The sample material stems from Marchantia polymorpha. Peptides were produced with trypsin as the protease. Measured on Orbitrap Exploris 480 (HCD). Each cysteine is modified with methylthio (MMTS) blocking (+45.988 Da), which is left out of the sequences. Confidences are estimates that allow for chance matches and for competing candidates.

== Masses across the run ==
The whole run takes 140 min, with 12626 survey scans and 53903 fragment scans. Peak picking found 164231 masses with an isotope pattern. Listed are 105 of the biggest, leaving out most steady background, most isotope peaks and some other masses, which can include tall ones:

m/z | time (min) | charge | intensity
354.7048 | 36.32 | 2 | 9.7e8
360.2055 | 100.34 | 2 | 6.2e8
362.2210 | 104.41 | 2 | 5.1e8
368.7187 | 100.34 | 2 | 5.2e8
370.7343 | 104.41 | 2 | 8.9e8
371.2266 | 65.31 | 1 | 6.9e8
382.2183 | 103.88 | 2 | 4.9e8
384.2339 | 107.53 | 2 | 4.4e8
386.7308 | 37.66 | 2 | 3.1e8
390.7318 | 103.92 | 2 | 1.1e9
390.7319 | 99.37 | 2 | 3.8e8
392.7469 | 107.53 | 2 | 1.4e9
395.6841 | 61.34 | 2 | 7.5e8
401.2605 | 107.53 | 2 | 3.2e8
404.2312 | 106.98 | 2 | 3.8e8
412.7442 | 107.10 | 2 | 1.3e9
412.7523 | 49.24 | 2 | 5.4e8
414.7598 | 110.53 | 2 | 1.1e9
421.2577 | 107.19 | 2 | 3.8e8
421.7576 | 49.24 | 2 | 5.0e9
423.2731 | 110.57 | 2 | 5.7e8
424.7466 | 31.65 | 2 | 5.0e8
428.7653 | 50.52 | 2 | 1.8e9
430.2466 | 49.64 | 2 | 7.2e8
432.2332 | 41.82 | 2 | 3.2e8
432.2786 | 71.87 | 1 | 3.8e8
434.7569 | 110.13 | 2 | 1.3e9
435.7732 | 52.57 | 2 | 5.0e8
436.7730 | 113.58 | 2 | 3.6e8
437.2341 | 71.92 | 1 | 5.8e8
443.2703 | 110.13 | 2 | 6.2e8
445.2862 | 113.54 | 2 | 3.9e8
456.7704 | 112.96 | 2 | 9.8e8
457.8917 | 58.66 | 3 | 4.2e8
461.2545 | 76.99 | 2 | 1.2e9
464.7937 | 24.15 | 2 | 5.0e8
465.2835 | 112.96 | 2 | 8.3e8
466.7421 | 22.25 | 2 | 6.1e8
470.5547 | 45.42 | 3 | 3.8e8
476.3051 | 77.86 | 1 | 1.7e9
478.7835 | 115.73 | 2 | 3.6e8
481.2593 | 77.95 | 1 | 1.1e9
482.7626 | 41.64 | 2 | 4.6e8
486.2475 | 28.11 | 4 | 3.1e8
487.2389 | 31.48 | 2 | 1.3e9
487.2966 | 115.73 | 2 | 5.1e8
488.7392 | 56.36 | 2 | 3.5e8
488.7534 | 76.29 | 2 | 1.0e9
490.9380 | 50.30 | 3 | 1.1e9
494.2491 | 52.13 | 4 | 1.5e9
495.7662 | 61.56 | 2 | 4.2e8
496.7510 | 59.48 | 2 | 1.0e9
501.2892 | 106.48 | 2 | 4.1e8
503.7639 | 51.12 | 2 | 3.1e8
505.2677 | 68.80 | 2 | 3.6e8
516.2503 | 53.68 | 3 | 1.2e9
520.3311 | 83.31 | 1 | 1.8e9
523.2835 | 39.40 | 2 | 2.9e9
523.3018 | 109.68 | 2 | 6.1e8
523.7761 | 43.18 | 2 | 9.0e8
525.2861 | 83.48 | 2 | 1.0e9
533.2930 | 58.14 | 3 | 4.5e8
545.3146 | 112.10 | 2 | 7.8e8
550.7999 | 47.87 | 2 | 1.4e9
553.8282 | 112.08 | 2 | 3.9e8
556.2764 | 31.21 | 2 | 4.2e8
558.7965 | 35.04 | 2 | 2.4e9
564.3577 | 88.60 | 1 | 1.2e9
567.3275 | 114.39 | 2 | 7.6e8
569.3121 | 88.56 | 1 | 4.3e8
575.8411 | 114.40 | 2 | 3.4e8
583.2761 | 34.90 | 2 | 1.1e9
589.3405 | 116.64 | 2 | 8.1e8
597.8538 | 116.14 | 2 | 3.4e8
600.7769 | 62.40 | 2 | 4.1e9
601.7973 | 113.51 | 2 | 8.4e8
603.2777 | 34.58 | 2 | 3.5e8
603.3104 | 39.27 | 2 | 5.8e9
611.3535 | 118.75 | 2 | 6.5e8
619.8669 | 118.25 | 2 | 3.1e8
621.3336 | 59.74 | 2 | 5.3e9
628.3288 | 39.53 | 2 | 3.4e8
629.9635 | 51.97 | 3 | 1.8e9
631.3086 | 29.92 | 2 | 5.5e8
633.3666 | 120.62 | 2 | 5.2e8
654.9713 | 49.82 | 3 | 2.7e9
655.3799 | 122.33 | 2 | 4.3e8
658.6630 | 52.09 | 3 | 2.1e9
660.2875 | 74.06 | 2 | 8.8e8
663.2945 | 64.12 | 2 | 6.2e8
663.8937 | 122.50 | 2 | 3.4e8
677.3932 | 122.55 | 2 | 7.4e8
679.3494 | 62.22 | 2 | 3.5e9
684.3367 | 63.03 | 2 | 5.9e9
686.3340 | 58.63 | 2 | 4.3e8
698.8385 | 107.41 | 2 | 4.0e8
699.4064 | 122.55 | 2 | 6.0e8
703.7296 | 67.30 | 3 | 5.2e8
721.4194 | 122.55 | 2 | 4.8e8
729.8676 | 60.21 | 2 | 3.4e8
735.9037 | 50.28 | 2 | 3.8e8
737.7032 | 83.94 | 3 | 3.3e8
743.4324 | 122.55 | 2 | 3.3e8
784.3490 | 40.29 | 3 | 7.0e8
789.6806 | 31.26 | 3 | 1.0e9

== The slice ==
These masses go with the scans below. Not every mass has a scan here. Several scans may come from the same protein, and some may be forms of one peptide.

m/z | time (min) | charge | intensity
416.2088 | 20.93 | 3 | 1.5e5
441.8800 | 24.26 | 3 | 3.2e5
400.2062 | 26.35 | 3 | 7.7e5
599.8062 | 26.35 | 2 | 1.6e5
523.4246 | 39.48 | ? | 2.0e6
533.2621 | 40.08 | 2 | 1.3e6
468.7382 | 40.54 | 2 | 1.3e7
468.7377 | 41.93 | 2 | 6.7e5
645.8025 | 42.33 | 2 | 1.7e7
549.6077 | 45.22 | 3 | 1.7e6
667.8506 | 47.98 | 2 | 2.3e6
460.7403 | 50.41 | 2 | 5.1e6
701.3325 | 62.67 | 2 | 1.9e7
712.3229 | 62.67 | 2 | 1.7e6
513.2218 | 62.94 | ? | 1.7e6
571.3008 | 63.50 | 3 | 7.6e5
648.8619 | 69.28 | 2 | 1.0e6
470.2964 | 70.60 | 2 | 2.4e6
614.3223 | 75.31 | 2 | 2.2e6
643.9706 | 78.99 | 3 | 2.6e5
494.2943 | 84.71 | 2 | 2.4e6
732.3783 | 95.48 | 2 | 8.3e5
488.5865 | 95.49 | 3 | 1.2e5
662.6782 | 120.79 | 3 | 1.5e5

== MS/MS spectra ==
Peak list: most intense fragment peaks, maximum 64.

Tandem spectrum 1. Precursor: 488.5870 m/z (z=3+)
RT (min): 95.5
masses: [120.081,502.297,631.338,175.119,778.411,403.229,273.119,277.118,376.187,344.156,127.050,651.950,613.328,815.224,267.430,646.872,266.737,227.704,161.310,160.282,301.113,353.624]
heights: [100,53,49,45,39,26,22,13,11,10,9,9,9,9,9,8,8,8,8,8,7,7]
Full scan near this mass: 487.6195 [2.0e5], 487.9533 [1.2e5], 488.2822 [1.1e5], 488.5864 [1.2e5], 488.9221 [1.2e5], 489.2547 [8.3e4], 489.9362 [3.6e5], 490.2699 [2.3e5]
Marked peaks: 175.119 y1 +R, 403.229 y3 +LD, 502.297 y4 +V, 631.338 y5 +E, 778.411 y6 +F, 273.119 b3 +GSQ, 344.156 b4 +A, 613.328 y5-H2O, 127.050 b2-H2O, 277.118 int(FE), 376.187 int(VFE), 120.081 F immonium
Candidates:
1. GSQAVGSVFEVLDR [0.99]

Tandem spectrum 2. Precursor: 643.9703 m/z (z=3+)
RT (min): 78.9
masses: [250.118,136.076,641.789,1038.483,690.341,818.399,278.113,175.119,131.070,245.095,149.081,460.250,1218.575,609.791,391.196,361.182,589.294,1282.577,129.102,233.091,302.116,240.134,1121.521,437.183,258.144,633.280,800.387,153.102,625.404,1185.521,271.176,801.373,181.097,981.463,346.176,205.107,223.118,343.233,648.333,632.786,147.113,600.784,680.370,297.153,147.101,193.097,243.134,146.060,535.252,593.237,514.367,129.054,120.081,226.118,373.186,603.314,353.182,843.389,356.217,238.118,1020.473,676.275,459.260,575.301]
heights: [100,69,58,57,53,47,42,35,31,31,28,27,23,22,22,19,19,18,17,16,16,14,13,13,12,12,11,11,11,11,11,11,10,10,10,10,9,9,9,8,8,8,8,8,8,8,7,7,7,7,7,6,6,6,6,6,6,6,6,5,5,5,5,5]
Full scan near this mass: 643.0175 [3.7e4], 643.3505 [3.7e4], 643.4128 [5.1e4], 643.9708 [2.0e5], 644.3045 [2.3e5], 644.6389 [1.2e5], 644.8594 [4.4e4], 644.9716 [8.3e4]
Marked peaks: 175.119 y1 +R, 361.182 y3 +GE, 181.097 y3(2+), 460.250 y4 +V, 589.294 y5 +E, 690.341 y6 +T, 818.399 y7 +Q, 981.463 y8 +Y, 1038.483 y9 +G, 1185.521 y10 +M(ox), 1282.577 y11 +P, 641.789 y11(2+), 278.113 b2 +NY, 391.196 b3 +I, 535.252 b5 +SG, 648.333 b6 +L, 800.387 y7-H2O, 801.373 y7-NH3, 1020.473 y9-H2O, 1121.521 y10-CH4SO, 1218.575 y11-CH4SO, 609.791 y11-CH4SO(2+), 632.786 y11-H2O(2+), 633.280 y11-NH3(2+), 373.186 b3-H2O, 250.118 a2, 240.134 int(ISG-H2O), 245.095 int(PM(ox)), 258.144 int(ISG), 302.116 int(PM(ox)G), 593.237 int(PM(ox)GYQ), 136.076 Y immonium
Candidates:
1. NYISGLPM(ox)GYQTEVGER [0.98]

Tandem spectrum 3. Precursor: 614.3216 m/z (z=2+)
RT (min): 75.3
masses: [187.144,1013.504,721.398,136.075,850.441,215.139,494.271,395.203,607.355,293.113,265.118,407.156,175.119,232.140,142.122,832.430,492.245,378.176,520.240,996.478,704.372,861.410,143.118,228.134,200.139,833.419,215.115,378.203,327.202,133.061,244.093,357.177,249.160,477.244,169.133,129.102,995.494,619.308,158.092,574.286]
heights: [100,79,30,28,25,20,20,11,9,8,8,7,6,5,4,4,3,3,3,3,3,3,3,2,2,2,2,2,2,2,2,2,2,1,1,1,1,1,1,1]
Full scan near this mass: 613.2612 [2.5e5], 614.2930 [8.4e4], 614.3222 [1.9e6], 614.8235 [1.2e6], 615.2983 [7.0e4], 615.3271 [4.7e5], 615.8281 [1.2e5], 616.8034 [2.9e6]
Marked peaks: 175.119 y1 +R, 232.140 y2 +G, 395.203 y3 +Y, 494.271 y4 +V, 607.355 y5 +I, 721.398 y6 +N, 850.441 y7 +E, 1013.504 y8 +Y, 215.139 b2 +TI, 378.203 b3 +Y, 158.092 y1-NH3, 215.115 y2-NH3, 378.176 y3-NH3, 477.244 y4-NH3, 704.372 y6-NH3, 832.430 y7-H2O, 833.419 y7-NH3, 995.494 y8-H2O, 996.478 y8-NH3, 187.144 a2, 200.139 int(NI-CO), 228.134 int(NI), 244.093 int(EN), 265.118 int(YE-CO), 293.113 int(YE), 327.202 int(NIV), 357.177 int(ENI), 407.156 int(YEN), 520.240 int(IYEN), 136.075 Y immonium
Candidates:
1. TIYENIVYGR [0.99]

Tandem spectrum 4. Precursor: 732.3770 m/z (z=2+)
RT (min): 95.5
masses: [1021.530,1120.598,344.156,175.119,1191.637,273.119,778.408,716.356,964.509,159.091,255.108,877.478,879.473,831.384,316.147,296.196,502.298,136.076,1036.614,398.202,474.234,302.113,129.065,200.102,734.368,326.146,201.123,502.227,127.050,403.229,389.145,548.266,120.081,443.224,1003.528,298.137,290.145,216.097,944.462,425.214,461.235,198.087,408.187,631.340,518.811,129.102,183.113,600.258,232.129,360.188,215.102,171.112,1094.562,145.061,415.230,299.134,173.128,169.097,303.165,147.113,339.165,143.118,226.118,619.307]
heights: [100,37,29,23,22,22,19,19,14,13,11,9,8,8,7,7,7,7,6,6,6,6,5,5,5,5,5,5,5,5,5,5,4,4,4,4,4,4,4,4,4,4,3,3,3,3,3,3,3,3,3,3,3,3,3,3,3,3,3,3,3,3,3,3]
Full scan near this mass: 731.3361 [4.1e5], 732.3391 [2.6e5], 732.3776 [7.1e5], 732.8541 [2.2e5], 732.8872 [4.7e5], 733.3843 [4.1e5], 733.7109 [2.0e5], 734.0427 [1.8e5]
Same neutral mass as scan 1, in a different charge state and at about the same time. The peaks in common include scan 1's b3, b4, y1, y3, y4, y5 and y6.
Marked peaks: 175.119 y1 +R, 290.145 y2 +D, 403.229 y3 +L, 502.298 y4 +V, 631.340 y5 +E, 778.408 y6 +F, 877.478 y7 +V, 964.509 y8 +S, 1021.530 y9 +G, 1120.598 y10 +V, 1191.637 y11 +A, 145.061 b2 +GS, 273.119 b3 +Q, 344.156 b4 +A, 443.224 b5 +V, 1003.528 y9-H2O, 127.050 b2-H2O, 255.108 b3-H2O, 326.146 b4-H2O, 425.214 b5-H2O, 415.230 a5, 143.118 int(AV-CO), 171.112 int(AV), 198.087 int(SQ-H2O), 200.102 int(QA), 216.097 int(SQ), 120.081 F immonium
Candidates:
1. GSQAVGSVFEVLDR [0.99]

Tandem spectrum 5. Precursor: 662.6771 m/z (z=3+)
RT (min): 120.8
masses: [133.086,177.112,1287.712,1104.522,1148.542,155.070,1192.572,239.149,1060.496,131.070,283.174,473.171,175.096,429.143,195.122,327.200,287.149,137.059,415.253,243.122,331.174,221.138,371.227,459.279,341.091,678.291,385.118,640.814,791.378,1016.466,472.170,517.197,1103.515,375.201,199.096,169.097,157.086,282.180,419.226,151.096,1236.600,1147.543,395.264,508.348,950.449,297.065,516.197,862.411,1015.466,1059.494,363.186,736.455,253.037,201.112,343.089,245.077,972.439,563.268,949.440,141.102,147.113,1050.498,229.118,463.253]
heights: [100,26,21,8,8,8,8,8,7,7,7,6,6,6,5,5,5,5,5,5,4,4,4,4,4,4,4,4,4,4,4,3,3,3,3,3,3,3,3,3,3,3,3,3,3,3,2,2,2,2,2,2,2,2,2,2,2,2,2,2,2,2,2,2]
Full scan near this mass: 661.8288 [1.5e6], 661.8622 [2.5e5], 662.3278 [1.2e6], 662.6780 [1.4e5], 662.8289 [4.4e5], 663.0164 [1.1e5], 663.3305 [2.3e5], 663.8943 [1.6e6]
Marked peaks: 147.113 y1 +K, 363.186 y3 +SE, 563.268 y5 +AE, 678.291 y6 +D, 791.378 y7 +L, 862.411 y8 +A, 949.440 y9 +S, 1050.498 y10 +T, 169.097 b2 +PA, 282.180 b3 +I, 395.264 b4 +L, 508.348 b5 +L, 736.455 b7 +LD, 1103.515 y11-H2O, 141.102 a2
Candidates:
1. PAILLLDEATSALDAESEK [0.90]

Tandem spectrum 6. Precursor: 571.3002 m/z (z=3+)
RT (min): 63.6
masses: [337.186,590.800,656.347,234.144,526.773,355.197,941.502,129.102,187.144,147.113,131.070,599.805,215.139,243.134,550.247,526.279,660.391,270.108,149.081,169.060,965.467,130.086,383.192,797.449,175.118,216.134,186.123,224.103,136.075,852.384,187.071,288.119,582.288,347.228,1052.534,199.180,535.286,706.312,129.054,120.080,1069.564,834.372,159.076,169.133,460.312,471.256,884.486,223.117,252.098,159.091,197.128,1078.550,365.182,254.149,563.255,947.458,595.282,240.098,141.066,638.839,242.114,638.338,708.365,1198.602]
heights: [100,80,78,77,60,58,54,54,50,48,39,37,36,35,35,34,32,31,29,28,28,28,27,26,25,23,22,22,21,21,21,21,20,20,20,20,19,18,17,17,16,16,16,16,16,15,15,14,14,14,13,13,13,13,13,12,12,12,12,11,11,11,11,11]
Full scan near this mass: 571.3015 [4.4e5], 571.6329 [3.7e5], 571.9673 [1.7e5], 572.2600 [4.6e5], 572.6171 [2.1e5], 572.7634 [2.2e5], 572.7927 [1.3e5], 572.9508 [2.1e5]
Marked peaks: 147.113 y1 +K, 234.144 y2 +S, 347.228 y3 +L, 460.312 y4 +L, 660.391 y6 +AE, 797.449 y7 +H, 884.486 y8 +S, 941.502 y9 +G, 471.256 y9(2+), 1069.564 y10 +Q, 535.286 y10(2+), 1198.602 y11 +E, 599.805 y11(2+), 656.347 y12(2+) +L, 187.071 b2 +EG, 288.119 b3 +T, 129.102 y1-H2O, 130.086 y1-NH3, 216.134 y2-H2O, 1052.534 y10-NH3, 526.279 y10-H2O(2+), 526.773 y10-NH3(2+), 590.800 y11-H2O(2+), 169.060 b2-H2O, 270.108 b3-H2O, 383.192 b4-H2O, 159.076 a2, 187.144 int(TI-CO), 197.128 int(TI-H2O), 215.139 int(TI), 243.134 int(LE)
Candidates:
1. EGTILEQGSHAELLSK [0.99]

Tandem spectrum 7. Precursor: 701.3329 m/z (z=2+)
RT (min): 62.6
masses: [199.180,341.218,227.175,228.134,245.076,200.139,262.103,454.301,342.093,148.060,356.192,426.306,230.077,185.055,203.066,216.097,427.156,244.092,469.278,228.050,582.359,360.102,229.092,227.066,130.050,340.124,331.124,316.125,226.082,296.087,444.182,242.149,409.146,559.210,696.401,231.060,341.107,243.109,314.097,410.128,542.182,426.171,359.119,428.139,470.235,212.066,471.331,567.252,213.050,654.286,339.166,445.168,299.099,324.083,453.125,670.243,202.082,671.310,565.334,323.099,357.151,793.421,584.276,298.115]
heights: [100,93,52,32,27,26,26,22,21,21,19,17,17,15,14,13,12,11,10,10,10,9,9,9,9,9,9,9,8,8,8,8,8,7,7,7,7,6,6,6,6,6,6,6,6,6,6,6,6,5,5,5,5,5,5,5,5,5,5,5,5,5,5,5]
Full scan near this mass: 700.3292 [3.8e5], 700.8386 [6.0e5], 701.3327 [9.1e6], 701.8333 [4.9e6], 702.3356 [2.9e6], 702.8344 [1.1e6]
Marked peaks: 148.060 y1 +E, 262.103 y2 +N, 227.175 b2 +LI, 341.218 b3 +N, 454.301 b4 +L, 582.359 b5 +Q, 696.401 b6 +N, 130.050 y1-H2O, 244.092 y2-H2O, 245.076 y2-NH3, 359.119 y3-H2O, 360.102 y3-NH3, 565.334 b5-NH3, 793.421 b7-NH3, 199.180 a2, 426.306 a4, 200.139 int(IN-CO), 202.082 int(NS), 216.097 int(SQ), 228.134 int(IN), 229.092 int(NN), 230.077 int(DN), 242.149 int(LQ), 243.109 int(QN), 298.115 int(NNS-H2O), 316.125 int(NNS), 331.124 int(SQD), 356.192 int(NLQ), 357.151 int(QNN), 444.182 int(QNNS), 445.168 int(NSQD), 469.278 int(INLQ), 470.235 int(NLQN)
Candidates:
1. LINLQNNSQDNE [0.99]

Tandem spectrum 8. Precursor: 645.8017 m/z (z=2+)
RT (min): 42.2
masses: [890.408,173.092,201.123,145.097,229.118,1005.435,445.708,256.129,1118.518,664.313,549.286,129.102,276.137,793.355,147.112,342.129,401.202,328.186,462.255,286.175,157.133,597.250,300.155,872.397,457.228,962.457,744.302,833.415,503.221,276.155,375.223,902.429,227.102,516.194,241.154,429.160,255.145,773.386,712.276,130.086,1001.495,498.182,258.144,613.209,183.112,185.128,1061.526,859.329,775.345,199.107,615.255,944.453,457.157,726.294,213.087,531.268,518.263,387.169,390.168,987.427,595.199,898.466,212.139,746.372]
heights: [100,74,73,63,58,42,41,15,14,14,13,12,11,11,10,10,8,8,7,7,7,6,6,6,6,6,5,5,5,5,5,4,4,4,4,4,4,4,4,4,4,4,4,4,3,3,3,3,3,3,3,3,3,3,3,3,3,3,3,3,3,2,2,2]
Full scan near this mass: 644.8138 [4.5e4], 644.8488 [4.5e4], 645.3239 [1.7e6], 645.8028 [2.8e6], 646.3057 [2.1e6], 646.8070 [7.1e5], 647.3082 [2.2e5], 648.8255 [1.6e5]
Marked peaks: 147.112 y1 +K, 276.155 y2 +E, 375.223 y3 +V, 462.255 y4 +S, 549.286 y5 +S, 664.313 y6 +D, 793.355 y7 +E, 890.408 y8 +P, 445.708 y8(2+), 1005.435 y9 +D, 503.221 y9(2+), 1118.518 y10 +I, 173.092 b2 +TA, 286.175 b3 +I, 401.202 b4 +D, 129.102 y1-H2O, 130.086 y1-NH3, 258.144 y2-H2O, 775.345 y7-H2O, 872.397 y8-H2O, 987.427 y9-H2O, 145.097 a2, 157.133 int(AI-CO), 185.128 int(AI), 199.107 int(PE-CO), 201.123 int(ID-CO), 213.087 int(DP), 227.102 int(PE), 229.118 int(ID), 300.155 int(AID), 342.129 int(DPE), 429.160 int(PEDS), 457.157 int(DPED), 516.194 int(PEDSS)
Candidates:
1. TAIDPEDSSVEK [0.90]

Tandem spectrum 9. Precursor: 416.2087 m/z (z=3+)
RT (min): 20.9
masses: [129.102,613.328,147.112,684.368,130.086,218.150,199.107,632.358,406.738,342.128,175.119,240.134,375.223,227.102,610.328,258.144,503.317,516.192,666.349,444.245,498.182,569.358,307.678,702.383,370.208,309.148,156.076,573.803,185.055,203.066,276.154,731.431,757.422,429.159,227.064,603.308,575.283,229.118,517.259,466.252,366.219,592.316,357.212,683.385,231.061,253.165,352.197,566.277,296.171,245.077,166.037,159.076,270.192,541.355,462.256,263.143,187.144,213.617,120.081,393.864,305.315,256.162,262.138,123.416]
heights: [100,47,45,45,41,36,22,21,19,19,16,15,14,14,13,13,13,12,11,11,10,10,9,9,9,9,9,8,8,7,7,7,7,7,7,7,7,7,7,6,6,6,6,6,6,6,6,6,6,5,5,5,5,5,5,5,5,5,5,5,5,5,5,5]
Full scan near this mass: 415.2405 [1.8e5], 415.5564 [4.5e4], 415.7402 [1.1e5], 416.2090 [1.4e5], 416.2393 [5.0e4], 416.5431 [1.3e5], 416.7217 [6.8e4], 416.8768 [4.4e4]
Marked peaks: 147.112 y1 +K, 276.154 y2 +E, 375.223 y3 +V, 503.317 y4 +K, 632.358 y5 +E, 731.431 y6 +V, 366.219 y6(2+), 575.283 y10(2+), 227.102 b2 +PE, 342.128 b3 +D, 429.159 b4 +S, 516.192 b5 +S, 129.102 y1-H2O, 130.086 y1-NH3, 258.144 y2-H2O, 357.212 y3-H2O, 307.678 y5-H2O(2+), 444.245 y8-H2O(2+), 566.277 y10-H2O(2+), 498.182 b5-H2O, 199.107 a2
Candidates:
1. PEDSSVEKVEK [0.99]

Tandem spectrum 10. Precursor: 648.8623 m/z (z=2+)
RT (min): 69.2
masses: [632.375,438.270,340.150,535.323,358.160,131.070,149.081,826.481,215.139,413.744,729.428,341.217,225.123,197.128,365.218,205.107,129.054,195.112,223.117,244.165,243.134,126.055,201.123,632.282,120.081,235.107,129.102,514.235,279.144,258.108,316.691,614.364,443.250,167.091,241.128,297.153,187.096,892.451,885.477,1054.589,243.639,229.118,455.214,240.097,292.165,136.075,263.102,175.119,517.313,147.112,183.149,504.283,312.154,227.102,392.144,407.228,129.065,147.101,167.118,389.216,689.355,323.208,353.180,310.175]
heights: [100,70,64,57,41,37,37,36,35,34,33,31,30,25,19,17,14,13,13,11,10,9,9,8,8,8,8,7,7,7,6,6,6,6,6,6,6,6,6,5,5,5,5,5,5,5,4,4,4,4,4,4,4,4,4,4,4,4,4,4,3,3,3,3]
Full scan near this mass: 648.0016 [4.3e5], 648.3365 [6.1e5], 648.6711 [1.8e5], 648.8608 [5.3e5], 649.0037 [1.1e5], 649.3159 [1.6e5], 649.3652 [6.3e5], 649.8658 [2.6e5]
Marked peaks: 147.112 y1 +K, 244.165 y2 +P, 341.217 y3 +P, 438.270 y4 +P, 535.323 y5 +P, 632.375 y6 +P, 316.691 y6(2+), 729.428 y7 +P, 365.218 y7(2+), 826.481 y8 +P, 413.744 y8(2+), 1054.589 y10 +DL, 243.134 b2 +EI, 358.160 b3 +D, 129.102 y1-H2O, 323.208 y3-H2O, 225.123 b2-H2O, 340.150 b3-H2O, 215.139 a2, 167.118 int(PP-CO), 195.112 int(PP), 201.123 int(ID-CO), 229.118 int(ID), 292.165 int(PPP), 389.216 int(PPPP)
Candidates:
1. EIDLPPPPPPPK [0.99]

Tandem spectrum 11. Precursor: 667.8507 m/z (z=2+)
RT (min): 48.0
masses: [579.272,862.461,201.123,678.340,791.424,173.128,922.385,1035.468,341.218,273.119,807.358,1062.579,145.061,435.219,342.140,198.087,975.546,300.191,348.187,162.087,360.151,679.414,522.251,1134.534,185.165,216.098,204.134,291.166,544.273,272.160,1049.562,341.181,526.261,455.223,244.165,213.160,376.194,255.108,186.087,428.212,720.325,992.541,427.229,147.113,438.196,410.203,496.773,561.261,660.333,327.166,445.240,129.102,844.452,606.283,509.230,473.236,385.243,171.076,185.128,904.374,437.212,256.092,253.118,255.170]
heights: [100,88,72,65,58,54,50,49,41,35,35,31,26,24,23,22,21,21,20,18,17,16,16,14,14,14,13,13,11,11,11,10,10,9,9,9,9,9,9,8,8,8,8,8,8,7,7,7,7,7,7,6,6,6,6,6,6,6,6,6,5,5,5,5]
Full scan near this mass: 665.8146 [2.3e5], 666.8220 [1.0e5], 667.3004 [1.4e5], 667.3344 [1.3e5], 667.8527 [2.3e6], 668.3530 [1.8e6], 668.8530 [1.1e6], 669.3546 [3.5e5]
Marked peaks: 147.113 y1 +K, 204.134 y2 +G, 291.166 y3 +S, 348.187 y4 +G, 435.219 y5 +S, 522.251 y6 +S, 579.272 y7 +G, 678.340 y8 +V, 791.424 y9 +L, 862.461 y10 +A, 975.546 y11 +L, 1062.579 y12 +S, 145.061 b2 +SG, 273.119 b3 +Q, 360.151 b4 +S, 473.236 b5 +L, 544.273 b6 +A, 129.102 y1-H2O, 561.261 y7-H2O, 660.333 y8-H2O, 844.452 y10-H2O, 255.108 b3-H2O, 256.092 b3-NH3, 342.140 b4-H2O, 455.223 b5-H2O, 526.261 b6-H2O, 445.240 a5, 173.128 int(SL-CO), 185.128 int(LA), 185.165 int(LV-CO), 186.087 int(GQ), 198.087 int(QS-H2O), 201.123 int(SL), 213.160 int(LV), 216.098 int(QS), 272.160 int(SLA), 341.218 int(ALVG), 385.243 int(SLAL)
Candidates:
1. SGQSLALVGSSGSGK [0.99]

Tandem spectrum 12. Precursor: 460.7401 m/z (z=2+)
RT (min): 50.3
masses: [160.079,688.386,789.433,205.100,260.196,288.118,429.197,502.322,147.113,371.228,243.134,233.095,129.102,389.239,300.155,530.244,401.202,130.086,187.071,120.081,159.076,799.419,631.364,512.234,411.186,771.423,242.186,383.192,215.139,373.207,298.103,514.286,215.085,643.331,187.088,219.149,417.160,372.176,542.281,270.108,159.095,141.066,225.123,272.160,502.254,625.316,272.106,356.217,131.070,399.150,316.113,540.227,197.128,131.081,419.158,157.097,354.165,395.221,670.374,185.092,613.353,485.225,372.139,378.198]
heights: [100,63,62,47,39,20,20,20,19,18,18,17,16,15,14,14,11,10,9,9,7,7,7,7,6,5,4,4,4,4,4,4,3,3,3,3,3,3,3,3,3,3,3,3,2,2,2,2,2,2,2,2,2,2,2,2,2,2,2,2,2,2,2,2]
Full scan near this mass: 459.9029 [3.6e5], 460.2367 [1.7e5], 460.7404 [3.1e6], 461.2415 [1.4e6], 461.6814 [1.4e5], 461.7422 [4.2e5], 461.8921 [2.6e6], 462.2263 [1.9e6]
Marked peaks: 147.113 y1 +K, 260.196 y2 +L, 389.239 y3 +E, 502.322 y4 +I, 631.364 y5 +E, 688.386 y6 +G, 789.433 y7 +T, 395.221 y7(2+), 233.095 b2 +MT, 419.158 b4 +GE, 129.102 y1-H2O, 130.086 y1-NH3, 242.186 y2-H2O, 371.228 y3-H2O, 613.353 y5-H2O, 670.374 y6-H2O, 771.423 y7-H2O, 215.085 b2-H2O, 272.106 b3-H2O, 205.100 a2, 131.081 int(TG-CO), 141.066 int(TG-H2O), 159.076 int(TG), 187.071 int(GE), 215.139 int(EI-CO), 225.123 int(EI-H2O), 243.134 int(EI), 270.108 int(TGE-H2O), 288.118 int(TGE), 300.155 int(GEI), 354.165 int(EIE-H2O), 356.217 int(IEL), 372.176 int(EIE), 401.202 int(TGEI), 429.197 int(GEIE)
Candidates:
1. MTGEIELK [0.99]

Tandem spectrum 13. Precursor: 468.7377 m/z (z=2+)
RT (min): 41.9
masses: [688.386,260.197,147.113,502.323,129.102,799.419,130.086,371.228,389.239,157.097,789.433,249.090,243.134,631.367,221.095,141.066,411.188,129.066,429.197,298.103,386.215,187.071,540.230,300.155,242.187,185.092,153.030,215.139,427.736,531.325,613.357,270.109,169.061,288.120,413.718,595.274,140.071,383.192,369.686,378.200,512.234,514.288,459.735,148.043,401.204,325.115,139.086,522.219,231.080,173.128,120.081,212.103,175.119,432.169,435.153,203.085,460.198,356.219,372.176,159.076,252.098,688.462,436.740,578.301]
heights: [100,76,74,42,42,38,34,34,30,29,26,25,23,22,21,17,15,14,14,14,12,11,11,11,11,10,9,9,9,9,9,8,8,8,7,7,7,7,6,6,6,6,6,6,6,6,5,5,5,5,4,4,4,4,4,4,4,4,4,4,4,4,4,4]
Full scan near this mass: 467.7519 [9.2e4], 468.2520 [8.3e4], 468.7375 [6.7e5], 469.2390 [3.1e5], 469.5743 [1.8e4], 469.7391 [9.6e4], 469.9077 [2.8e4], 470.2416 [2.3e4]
Against scan 12, the neutral mass is about 16.00 Da heavier. Shared peaks include scan 12's y1, y2, y3, y4, y5, y6 and y7. Moved by the same mass: scan 12's b2 to 249.090, b4 to 435.153.
Marked peaks: 147.113 y1 +K, 260.197 y2 +L, 389.239 y3 +E, 502.323 y4 +I, 631.367 y5 +E, 688.386 y6 +G, 789.433 y7 +T, 249.090 b2 +M(ox)T, 435.153 b4 +GE, 129.102 y1-H2O, 130.086 y1-NH3, 242.187 y2-H2O, 371.228 y3-H2O, 613.357 y5-H2O, 386.215 y7-H2O(2+), 185.092 b2-CH4SO, 231.080 b2-H2O, 221.095 a2, 436.740 parent-CH4SO(2+), 459.735 parent-H2O(2+), 141.066 int(TG-H2O), 159.076 int(TG), 169.061 int(GE-H2O), 187.071 int(GE), 215.139 int(EI-CO), 243.134 int(EI), 270.109 int(TGE-H2O), 288.120 int(TGE), 300.155 int(GEI), 356.219 int(IEL), 372.176 int(EIE), 401.204 int(TGEI), 429.197 int(GEIE)
Candidates:
1. M(ox)TGEIELK [0.99]

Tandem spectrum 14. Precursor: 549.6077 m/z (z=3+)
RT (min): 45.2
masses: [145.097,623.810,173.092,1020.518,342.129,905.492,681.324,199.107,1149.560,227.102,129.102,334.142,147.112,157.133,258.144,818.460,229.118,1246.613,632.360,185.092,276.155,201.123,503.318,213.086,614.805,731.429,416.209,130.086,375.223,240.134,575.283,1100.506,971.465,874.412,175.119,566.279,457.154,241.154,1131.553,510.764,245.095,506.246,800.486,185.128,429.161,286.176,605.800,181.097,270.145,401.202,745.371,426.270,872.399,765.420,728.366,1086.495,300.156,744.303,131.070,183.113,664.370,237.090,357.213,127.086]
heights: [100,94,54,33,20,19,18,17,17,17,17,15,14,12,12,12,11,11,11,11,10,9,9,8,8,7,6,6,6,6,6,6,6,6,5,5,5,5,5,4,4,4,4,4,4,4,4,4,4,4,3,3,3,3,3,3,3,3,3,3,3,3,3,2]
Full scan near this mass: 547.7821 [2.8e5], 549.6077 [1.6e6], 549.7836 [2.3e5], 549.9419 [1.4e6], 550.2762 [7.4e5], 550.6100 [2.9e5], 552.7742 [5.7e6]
Against scan 8, this peptide measures about 356.21 Da heavier. Recurring here: scan 8's b2, b3, b4, y1, y2 and y3. Moved by the same mass: scan 8's y4 to 818.460 (y7 here), y5 to 905.492 (y8 here), y6 to 1020.518 (y9 here), y7 to 1149.560 (y10 here), y8 to 1246.613 (y11 here).
Marked peaks: 147.112 y1 +K, 276.155 y2 +E, 375.223 y3 +V, 503.318 y4 +K, 632.360 y5 +E, 731.429 y6 +V, 818.460 y7 +S, 905.492 y8 +S, 1020.518 y9 +D, 510.764 y9(2+), 1149.560 y10 +E, 575.283 y10(2+), 1246.613 y11 +P, 623.810 y11(2+), 681.324 y12(2+) +D, 173.092 b2 +TA, 286.176 b3 +I, 401.202 b4 +D, 129.102 y1-H2O, 130.086 y1-NH3, 258.144 y2-H2O, 357.213 y3-H2O, 1131.553 y10-H2O, 566.279 y10-H2O(2+), 614.805 y11-H2O(2+), 145.097 a2, 157.133 int(AI-CO), 185.092 int(DP-CO), 185.128 int(AI), 199.107 int(PE-CO), 201.123 int(ID-CO), 213.086 int(DP), 227.102 int(PE), 229.118 int(ID), 300.156 int(AID), 342.129 int(DPE), 429.161 int(PEDS), 457.154 int(DPED)
Candidates:
1. TAIDPEDSSVEKVEK [0.99]

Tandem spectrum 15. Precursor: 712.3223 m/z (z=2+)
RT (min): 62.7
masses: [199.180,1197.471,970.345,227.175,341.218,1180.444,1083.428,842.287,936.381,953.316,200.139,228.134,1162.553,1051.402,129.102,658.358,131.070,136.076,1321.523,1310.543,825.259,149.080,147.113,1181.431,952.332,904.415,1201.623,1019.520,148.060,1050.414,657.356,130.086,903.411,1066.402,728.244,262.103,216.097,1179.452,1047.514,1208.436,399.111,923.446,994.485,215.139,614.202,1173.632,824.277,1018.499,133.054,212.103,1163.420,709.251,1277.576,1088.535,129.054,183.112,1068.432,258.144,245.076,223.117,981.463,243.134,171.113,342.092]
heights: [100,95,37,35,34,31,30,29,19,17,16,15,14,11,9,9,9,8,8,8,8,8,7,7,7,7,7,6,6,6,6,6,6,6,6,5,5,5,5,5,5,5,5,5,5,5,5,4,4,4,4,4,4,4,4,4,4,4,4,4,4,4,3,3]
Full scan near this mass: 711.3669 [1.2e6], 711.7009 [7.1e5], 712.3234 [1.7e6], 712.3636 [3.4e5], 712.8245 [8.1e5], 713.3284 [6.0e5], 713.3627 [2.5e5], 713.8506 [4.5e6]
Against scan 7, the neutral mass is about 21.98 Da heavier. The peaks in common include scan 7's b2, b3, y1 and y2.
Marked peaks: 148.060 y1 +E, 262.103 y2 +N, 399.111 y3 +D(na), 614.202 y5 +SQ, 728.244 y6 +N, 842.287 y7 +N, 970.345 y8 +Q, 1083.428 y9 +L, 1197.471 y10 +N, 227.175 b2 +LI, 341.218 b3 +N, 1162.553 b10, 245.076 y2-NH3, 824.277 y7-H2O, 825.259 y7-NH3, 952.332 y8-H2O, 953.316 y8-NH3, 1066.402 y9-NH3, 1179.452 y10-H2O, 1180.444 y10-NH3, 199.180 a2, 200.139 int(IN-CO), 216.097 int(SQ), 228.134 int(IN)
Candidates:
1. LINLQNNSQDNE + a sodium ion in place of a proton (+21.982 Da) (site open) [0.90]

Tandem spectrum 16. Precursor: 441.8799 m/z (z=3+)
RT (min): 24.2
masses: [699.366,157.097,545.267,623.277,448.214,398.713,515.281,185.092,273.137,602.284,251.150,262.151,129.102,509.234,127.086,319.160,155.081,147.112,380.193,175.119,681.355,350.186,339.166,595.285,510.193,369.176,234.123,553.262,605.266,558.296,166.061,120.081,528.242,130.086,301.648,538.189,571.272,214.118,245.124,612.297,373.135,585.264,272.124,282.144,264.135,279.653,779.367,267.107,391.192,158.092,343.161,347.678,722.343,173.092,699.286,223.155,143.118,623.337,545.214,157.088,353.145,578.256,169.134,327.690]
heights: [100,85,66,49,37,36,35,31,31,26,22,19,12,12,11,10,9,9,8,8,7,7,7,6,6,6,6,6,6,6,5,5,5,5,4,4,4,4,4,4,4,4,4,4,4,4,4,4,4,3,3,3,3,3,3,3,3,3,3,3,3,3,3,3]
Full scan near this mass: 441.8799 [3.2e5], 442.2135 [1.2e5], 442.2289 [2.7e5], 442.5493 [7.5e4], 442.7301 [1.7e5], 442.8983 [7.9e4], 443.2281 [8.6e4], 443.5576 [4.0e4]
Marked peaks: 175.119 y1 +R, 262.151 y2 +S, 391.192 y3 +E, 448.214 y4 +G, 545.267 y5 +P, 273.137 y5(2+), 602.284 y6 +G, 301.648 y6(2+), 251.150 b2 +LH, 380.193 b3 +E, 509.234 b4 +E, 623.277 b5 +N, 722.343 b6 +V, 779.367 b7 +G, 158.092 y1-NH3, 245.124 y2-NH3, 528.242 y5-NH3, 264.135 y5-H2O(2+), 585.264 y6-NH3, 605.266 b5-H2O, 223.155 a2, 595.285 a5, 343.161 int(ENV), 373.135 int(EEN), 510.193 int(HEEN)
Candidates:
1. LHEENVGPGESR [0.99]

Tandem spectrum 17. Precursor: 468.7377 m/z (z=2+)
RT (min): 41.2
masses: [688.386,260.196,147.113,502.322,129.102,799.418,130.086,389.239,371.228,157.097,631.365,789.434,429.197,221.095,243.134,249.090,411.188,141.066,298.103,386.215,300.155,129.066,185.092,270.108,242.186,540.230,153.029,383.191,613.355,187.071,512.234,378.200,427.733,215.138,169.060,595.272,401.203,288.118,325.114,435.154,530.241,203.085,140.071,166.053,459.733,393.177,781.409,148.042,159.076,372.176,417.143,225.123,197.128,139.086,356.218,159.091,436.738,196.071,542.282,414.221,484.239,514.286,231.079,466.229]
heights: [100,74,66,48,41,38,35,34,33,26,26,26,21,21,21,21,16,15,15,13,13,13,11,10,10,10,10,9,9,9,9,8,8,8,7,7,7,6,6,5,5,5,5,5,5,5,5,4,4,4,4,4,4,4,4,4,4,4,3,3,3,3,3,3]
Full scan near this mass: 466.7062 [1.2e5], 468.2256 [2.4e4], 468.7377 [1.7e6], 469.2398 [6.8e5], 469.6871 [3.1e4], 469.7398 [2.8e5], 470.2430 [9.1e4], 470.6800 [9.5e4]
Same precursor as scan 13. The peaks in common include that scan's b4, y1, y2, y3, y4, y5, y6 and y7.
Marked peaks: 147.113 y1 +K, 260.196 y2 +L, 389.239 y3 +E, 502.322 y4 +I, 631.365 y5 +E, 688.386 y6 +G, 789.434 y7 +T, 249.090 b2 +M(ox)T, 435.154 b4 +GE, 129.102 y1-H2O, 130.086 y1-NH3, 242.186 y2-H2O, 371.228 y3-H2O, 613.355 y5-H2O, 386.215 y7-H2O(2+), 185.092 b2-CH4SO, 231.079 b2-H2O, 417.143 b4-H2O, 484.239 b5-CH4SO, 221.095 a2, 436.738 parent-CH4SO(2+), 459.733 parent-H2O(2+), 141.066 int(TG-H2O), 159.076 int(TG), 169.060 int(GE-H2O), 187.071 int(GE), 215.138 int(EI-CO), 225.123 int(EI-H2O), 243.134 int(EI), 270.108 int(TGE-H2O), 288.118 int(TGE), 300.155 int(GEI), 356.218 int(IEL), 372.176 int(EIE), 401.203 int(TGEI), 429.197 int(GEIE)
Candidates:
1. M(ox)TGEIELK [0.99]

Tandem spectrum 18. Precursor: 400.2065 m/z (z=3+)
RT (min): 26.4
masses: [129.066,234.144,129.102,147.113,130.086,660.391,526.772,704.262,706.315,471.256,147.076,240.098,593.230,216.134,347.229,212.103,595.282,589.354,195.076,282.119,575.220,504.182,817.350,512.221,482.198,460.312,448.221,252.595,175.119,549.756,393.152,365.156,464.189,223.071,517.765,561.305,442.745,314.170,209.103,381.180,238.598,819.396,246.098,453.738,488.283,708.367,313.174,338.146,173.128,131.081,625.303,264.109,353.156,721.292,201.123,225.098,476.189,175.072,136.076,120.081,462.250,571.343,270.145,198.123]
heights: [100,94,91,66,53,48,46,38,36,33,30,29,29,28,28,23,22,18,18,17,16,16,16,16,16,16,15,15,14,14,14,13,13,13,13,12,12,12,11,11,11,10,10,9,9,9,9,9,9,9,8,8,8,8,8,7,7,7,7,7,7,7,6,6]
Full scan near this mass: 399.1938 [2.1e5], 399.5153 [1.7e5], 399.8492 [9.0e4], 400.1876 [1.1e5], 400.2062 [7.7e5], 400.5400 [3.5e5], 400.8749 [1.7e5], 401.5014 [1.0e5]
Against scan 6, the neutral mass is about 513.28 Da lighter. Recurring here: that scan's y1, y2, y3, y4, y6 and y9(2+).
Marked peaks: 147.113 y1 +K, 234.144 y2 +S, 347.229 y3 +L, 460.312 y4 +L, 589.354 y5 +E, 660.391 y6 +A, 442.745 y8(2+) +SH, 471.256 y9(2+) +G, 129.102 y1-H2O, 130.086 y1-NH3, 216.134 y2-H2O, 571.343 y5-H2O, 462.250 y9-H2O(2+), 526.772 y10-NH3(2+), 240.098 b2-H2O, 593.230 b6-NH3, 721.292 b7-H2O, 264.109 int(GSH-H2O), 282.119 int(GSH), 314.170 int(AEL), 338.146 int(HAE), 353.156 int(GSHA)
Candidates:
1. EQGSHAELLSK [0.99]

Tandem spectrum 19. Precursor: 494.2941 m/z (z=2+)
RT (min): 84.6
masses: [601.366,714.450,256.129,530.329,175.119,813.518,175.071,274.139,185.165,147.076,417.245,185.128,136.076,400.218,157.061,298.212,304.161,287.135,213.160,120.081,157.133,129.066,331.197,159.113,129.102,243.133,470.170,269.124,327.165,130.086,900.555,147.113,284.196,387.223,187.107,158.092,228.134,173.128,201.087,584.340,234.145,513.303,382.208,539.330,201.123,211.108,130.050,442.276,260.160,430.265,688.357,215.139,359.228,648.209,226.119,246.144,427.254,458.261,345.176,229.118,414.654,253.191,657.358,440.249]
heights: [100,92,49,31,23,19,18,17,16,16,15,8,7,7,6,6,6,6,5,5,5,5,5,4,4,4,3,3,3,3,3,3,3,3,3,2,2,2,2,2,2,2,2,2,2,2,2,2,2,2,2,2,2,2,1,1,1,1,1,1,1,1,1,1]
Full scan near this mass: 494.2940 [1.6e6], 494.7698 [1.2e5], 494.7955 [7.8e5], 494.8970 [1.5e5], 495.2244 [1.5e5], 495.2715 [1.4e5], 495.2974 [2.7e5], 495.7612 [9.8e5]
Marked peaks: 175.119 y1 +R, 304.161 y2 +E, 417.245 y3 +L, 530.329 y4 +L, 601.366 y5 +A, 714.450 y6 +I, 813.518 y7 +V, 900.555 y8 +S, 175.071 b2 +SS, 274.139 b3 +V, 387.223 b4 +I, 458.261 b5 +A, 158.092 y1-NH3, 287.135 y2-NH3, 400.218 y3-NH3, 513.303 y4-NH3, 584.340 y5-NH3, 157.061 b2-H2O, 256.129 b3-H2O, 440.249 b5-H2O, 147.076 a2, 246.144 a3, 359.228 a4, 430.265 a5, 157.133 int(IA-CO), 159.113 int(SV-CO), 185.128 int(IA), 185.165 int(VI-CO), 187.107 int(SV), 213.160 int(VI), 215.139 int(LE-CO), 243.133 int(LE), 284.196 int(VIA), 298.212 int(IAL), 427.254 int(ALLE)
Candidates:
1. SSVIALLER [0.99]

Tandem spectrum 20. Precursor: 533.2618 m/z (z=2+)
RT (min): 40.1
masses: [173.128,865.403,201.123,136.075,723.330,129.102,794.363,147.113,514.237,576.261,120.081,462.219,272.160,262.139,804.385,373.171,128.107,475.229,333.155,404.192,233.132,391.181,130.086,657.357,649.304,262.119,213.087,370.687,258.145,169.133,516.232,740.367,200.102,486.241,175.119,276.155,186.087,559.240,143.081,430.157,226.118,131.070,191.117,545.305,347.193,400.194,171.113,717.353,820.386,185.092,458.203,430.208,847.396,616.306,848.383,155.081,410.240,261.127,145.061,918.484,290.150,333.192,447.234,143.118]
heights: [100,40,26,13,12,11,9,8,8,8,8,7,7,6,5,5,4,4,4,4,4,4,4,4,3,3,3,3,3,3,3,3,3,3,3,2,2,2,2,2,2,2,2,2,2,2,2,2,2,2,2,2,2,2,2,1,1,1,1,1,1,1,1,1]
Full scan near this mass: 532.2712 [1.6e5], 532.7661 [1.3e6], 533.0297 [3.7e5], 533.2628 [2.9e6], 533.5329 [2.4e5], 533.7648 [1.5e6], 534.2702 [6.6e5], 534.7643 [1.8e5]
Marked peaks: 147.113 y1 +K, 262.139 y2 +D, 391.181 y3 +E, 462.219 y4 +A, 576.261 y5 +N, 723.330 y6 +F, 794.363 y7 +A, 865.403 y8 +A, 201.123 b2 +TV, 272.160 b3 +A, 804.385 b8, 129.102 y1-H2O, 130.086 y1-NH3, 373.171 y3-H2O, 559.240 y5-NH3, 847.396 y8-H2O, 848.383 y8-NH3, 173.128 a2, 143.081 int(AA), 143.118 int(VA-CO), 171.113 int(VA), 186.087 int(NA), 262.119 int(FN), 290.150 int(AAF), 333.155 int(AFN), 404.192 int(AAFN), 430.157 int(NAED), 120.081 F immonium
Candidates:
1. TVAAFNAEDK [0.99]

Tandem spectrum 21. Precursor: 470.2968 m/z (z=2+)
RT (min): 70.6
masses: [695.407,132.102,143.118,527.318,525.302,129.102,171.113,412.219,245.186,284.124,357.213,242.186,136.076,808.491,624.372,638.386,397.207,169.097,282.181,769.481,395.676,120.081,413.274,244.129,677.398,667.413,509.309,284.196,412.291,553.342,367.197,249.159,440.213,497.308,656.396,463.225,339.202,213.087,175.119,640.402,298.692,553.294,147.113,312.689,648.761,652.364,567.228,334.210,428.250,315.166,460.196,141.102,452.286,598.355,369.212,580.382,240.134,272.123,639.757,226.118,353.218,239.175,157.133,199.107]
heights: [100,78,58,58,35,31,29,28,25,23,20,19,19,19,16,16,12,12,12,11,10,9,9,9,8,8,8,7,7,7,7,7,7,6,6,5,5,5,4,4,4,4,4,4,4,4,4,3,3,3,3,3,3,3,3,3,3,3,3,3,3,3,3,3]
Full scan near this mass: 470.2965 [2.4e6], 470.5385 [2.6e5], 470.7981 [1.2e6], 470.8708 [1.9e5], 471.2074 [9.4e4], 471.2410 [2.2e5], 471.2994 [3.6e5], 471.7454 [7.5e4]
Marked peaks: 132.102 y1 +L, 245.186 y2 +I, 413.274 y4 +PA, 656.396 y6 +KD, 769.481 y7 +L, 171.113 b2 +AV, 284.196 b3 +L, 412.291 b4 +K, 527.318 b5 +D, 624.372 b6 +P, 312.689 b6(2+), 695.407 b7 +A, 808.491 b8 +I, 638.386 y6-H2O, 509.309 b5-H2O, 677.398 b7-H2O, 339.202 b7-H2O(2+), 143.118 a2, 667.413 a7, 141.102 int(PA-CO), 169.097 int(PA), 213.087 int(DP), 242.186 int(LK), 244.129 int(KD), 282.181 int(PAI), 284.124 int(DPA), 357.213 int(LKD), 397.207 int(DPAI), 412.219 int(KDPA)
Candidates:
1. AVLKDPAIL [0.99]

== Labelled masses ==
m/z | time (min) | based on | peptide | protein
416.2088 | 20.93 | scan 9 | PEDSSVEKVEK | Uncharacterized protein (A0AAF6AZU5)
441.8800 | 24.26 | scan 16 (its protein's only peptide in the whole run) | LHEENVGPGESR | C3H1-type domain-containing protein (A0AAF6AN51) (rests on one peptide)
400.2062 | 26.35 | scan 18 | EQGSHAELLSK | Uncharacterized protein (A0AAF6AZU5)
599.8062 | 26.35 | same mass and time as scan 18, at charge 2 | EQGSHAELLSK | Uncharacterized protein (A0AAF6AZU5)
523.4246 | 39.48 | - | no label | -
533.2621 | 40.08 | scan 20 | TVAAFNAEDK | Uncharacterized protein (A0AAF6AZU5)
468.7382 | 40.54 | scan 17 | M(ox)TGEIELK | Uncharacterized protein (A0AAF6AZU5)
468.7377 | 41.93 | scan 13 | M(ox)TGEIELK | Uncharacterized protein (A0AAF6AZU5)
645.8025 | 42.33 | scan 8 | TAIDPEDSSVEK | Uncharacterized protein (A0AAF6AZU5)
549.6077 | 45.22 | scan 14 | TAIDPEDSSVEKVEK | Uncharacterized protein (A0AAF6AZU5)
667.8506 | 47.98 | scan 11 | SGQSLALVGSSGSGK | Uncharacterized protein (A0AAF6AZU5)
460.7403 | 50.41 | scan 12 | MTGEIELK | Uncharacterized protein (A0AAF6AZU5)
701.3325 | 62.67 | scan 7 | LINLQNNSQDNE | Uncharacterized protein (A0AAF6AZU5)
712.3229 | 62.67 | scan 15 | LINLQNNSQDNE with a sodium ion in place of a proton (+21.982 Da); the site is not settled | Uncharacterized protein (A0AAF6AZU5)
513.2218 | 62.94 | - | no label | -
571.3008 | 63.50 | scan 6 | EGTILEQGSHAELLSK | Uncharacterized protein (A0AAF6AZU5)
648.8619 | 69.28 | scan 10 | EIDLPPPPPPPK | Uncharacterized protein (A0AAF6AZU5)
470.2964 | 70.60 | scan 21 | AVLKDPAIL | Uncharacterized protein (A0AAF6AZU5)
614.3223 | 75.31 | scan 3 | TIYENIVYGR | Uncharacterized protein (A0AAF6AZU5)
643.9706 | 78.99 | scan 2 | NYISGLPM(ox)GYQTEVGER | Uncharacterized protein (A0AAF6AZU5)
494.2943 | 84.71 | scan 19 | SSVIALLER | Uncharacterized protein (A0AAF6AZU5)
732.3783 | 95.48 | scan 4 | GSQAVGSVFEVLDR | Uncharacterized protein (A0AAF6AZU5)
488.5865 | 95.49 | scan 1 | GSQAVGSVFEVLDR | Uncharacterized protein (A0AAF6AZU5)
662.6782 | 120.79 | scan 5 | PAILLLDEATSALDAESEK | Uncharacterized protein (A0AAF6AZU5)

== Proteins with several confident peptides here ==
- Scans 1, 2, 3, 4, 5, 6, 7, 8, 9, 10, 11, 12, 13, 14, 15, 17, 18, 19, 20 and 21: 16 peptides of Uncharacterized protein (Mp_3g11830, A0AAF6AZU5). These scans cover residues 714-725, 936-945, 1031-1044, 1046-1068, 1092-1115, 1156-1165, 1184-1200, 1217-1240, 1276-1291 and 1298-1309 of its 1309 residues.